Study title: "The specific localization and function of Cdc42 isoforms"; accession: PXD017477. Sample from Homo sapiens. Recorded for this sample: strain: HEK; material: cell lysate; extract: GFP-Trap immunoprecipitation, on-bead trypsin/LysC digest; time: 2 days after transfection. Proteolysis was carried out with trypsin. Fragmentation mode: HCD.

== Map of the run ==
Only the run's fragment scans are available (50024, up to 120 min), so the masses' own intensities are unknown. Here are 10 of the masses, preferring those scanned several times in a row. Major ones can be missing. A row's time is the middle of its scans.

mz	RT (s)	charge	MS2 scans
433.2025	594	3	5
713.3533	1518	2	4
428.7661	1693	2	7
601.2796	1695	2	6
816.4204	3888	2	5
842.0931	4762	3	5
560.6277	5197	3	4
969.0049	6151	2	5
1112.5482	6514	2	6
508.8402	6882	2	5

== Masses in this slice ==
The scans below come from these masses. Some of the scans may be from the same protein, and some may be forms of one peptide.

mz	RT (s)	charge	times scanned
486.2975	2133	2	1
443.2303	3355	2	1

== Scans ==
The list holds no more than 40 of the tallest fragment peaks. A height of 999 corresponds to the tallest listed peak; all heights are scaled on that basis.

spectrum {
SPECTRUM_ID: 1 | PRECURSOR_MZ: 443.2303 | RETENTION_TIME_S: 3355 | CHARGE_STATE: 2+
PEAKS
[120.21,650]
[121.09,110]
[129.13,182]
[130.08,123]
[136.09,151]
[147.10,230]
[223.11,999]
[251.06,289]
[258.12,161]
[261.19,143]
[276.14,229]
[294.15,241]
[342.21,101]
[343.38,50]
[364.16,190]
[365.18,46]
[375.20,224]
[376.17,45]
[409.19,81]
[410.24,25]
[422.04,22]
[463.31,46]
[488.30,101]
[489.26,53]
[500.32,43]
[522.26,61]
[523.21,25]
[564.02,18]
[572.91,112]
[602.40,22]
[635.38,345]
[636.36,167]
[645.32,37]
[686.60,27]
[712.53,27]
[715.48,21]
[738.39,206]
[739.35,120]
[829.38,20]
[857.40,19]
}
Best match: FCFLVEK
Match probability: 0.90
Protein: BAR/IMD domain-containing adapter protein 2 (BAIAP2, Q9UQB8)
Ions assigned: y4 at 488.30 | y5 at 635.38 | y6 at 738.39 | b6 at 739.35 | y1-NH3 at 130.08

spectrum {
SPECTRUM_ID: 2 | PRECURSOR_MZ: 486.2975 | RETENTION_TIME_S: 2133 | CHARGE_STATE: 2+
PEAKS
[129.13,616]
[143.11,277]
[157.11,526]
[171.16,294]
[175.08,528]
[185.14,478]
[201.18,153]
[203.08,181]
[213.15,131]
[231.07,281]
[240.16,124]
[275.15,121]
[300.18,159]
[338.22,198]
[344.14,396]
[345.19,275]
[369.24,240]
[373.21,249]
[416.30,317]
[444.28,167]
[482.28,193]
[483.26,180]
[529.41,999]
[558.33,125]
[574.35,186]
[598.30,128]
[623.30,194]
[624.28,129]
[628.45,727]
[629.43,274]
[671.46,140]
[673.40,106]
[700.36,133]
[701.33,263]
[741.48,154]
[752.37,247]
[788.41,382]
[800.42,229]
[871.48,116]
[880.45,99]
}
Best match: DDLVLLKR
Match probability: 0.90
Protein: Syntaxin-17 (STX17, P56962)
Ions assigned: y3 at 416.30 | y5 at 628.45 | b2 at 231.07 | b3 at 344.14 | y1-H2O at 157.11

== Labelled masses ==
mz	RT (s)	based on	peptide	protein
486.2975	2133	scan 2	DDLVLLKR	STX17
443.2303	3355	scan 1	FCFLVEK	BAIAP2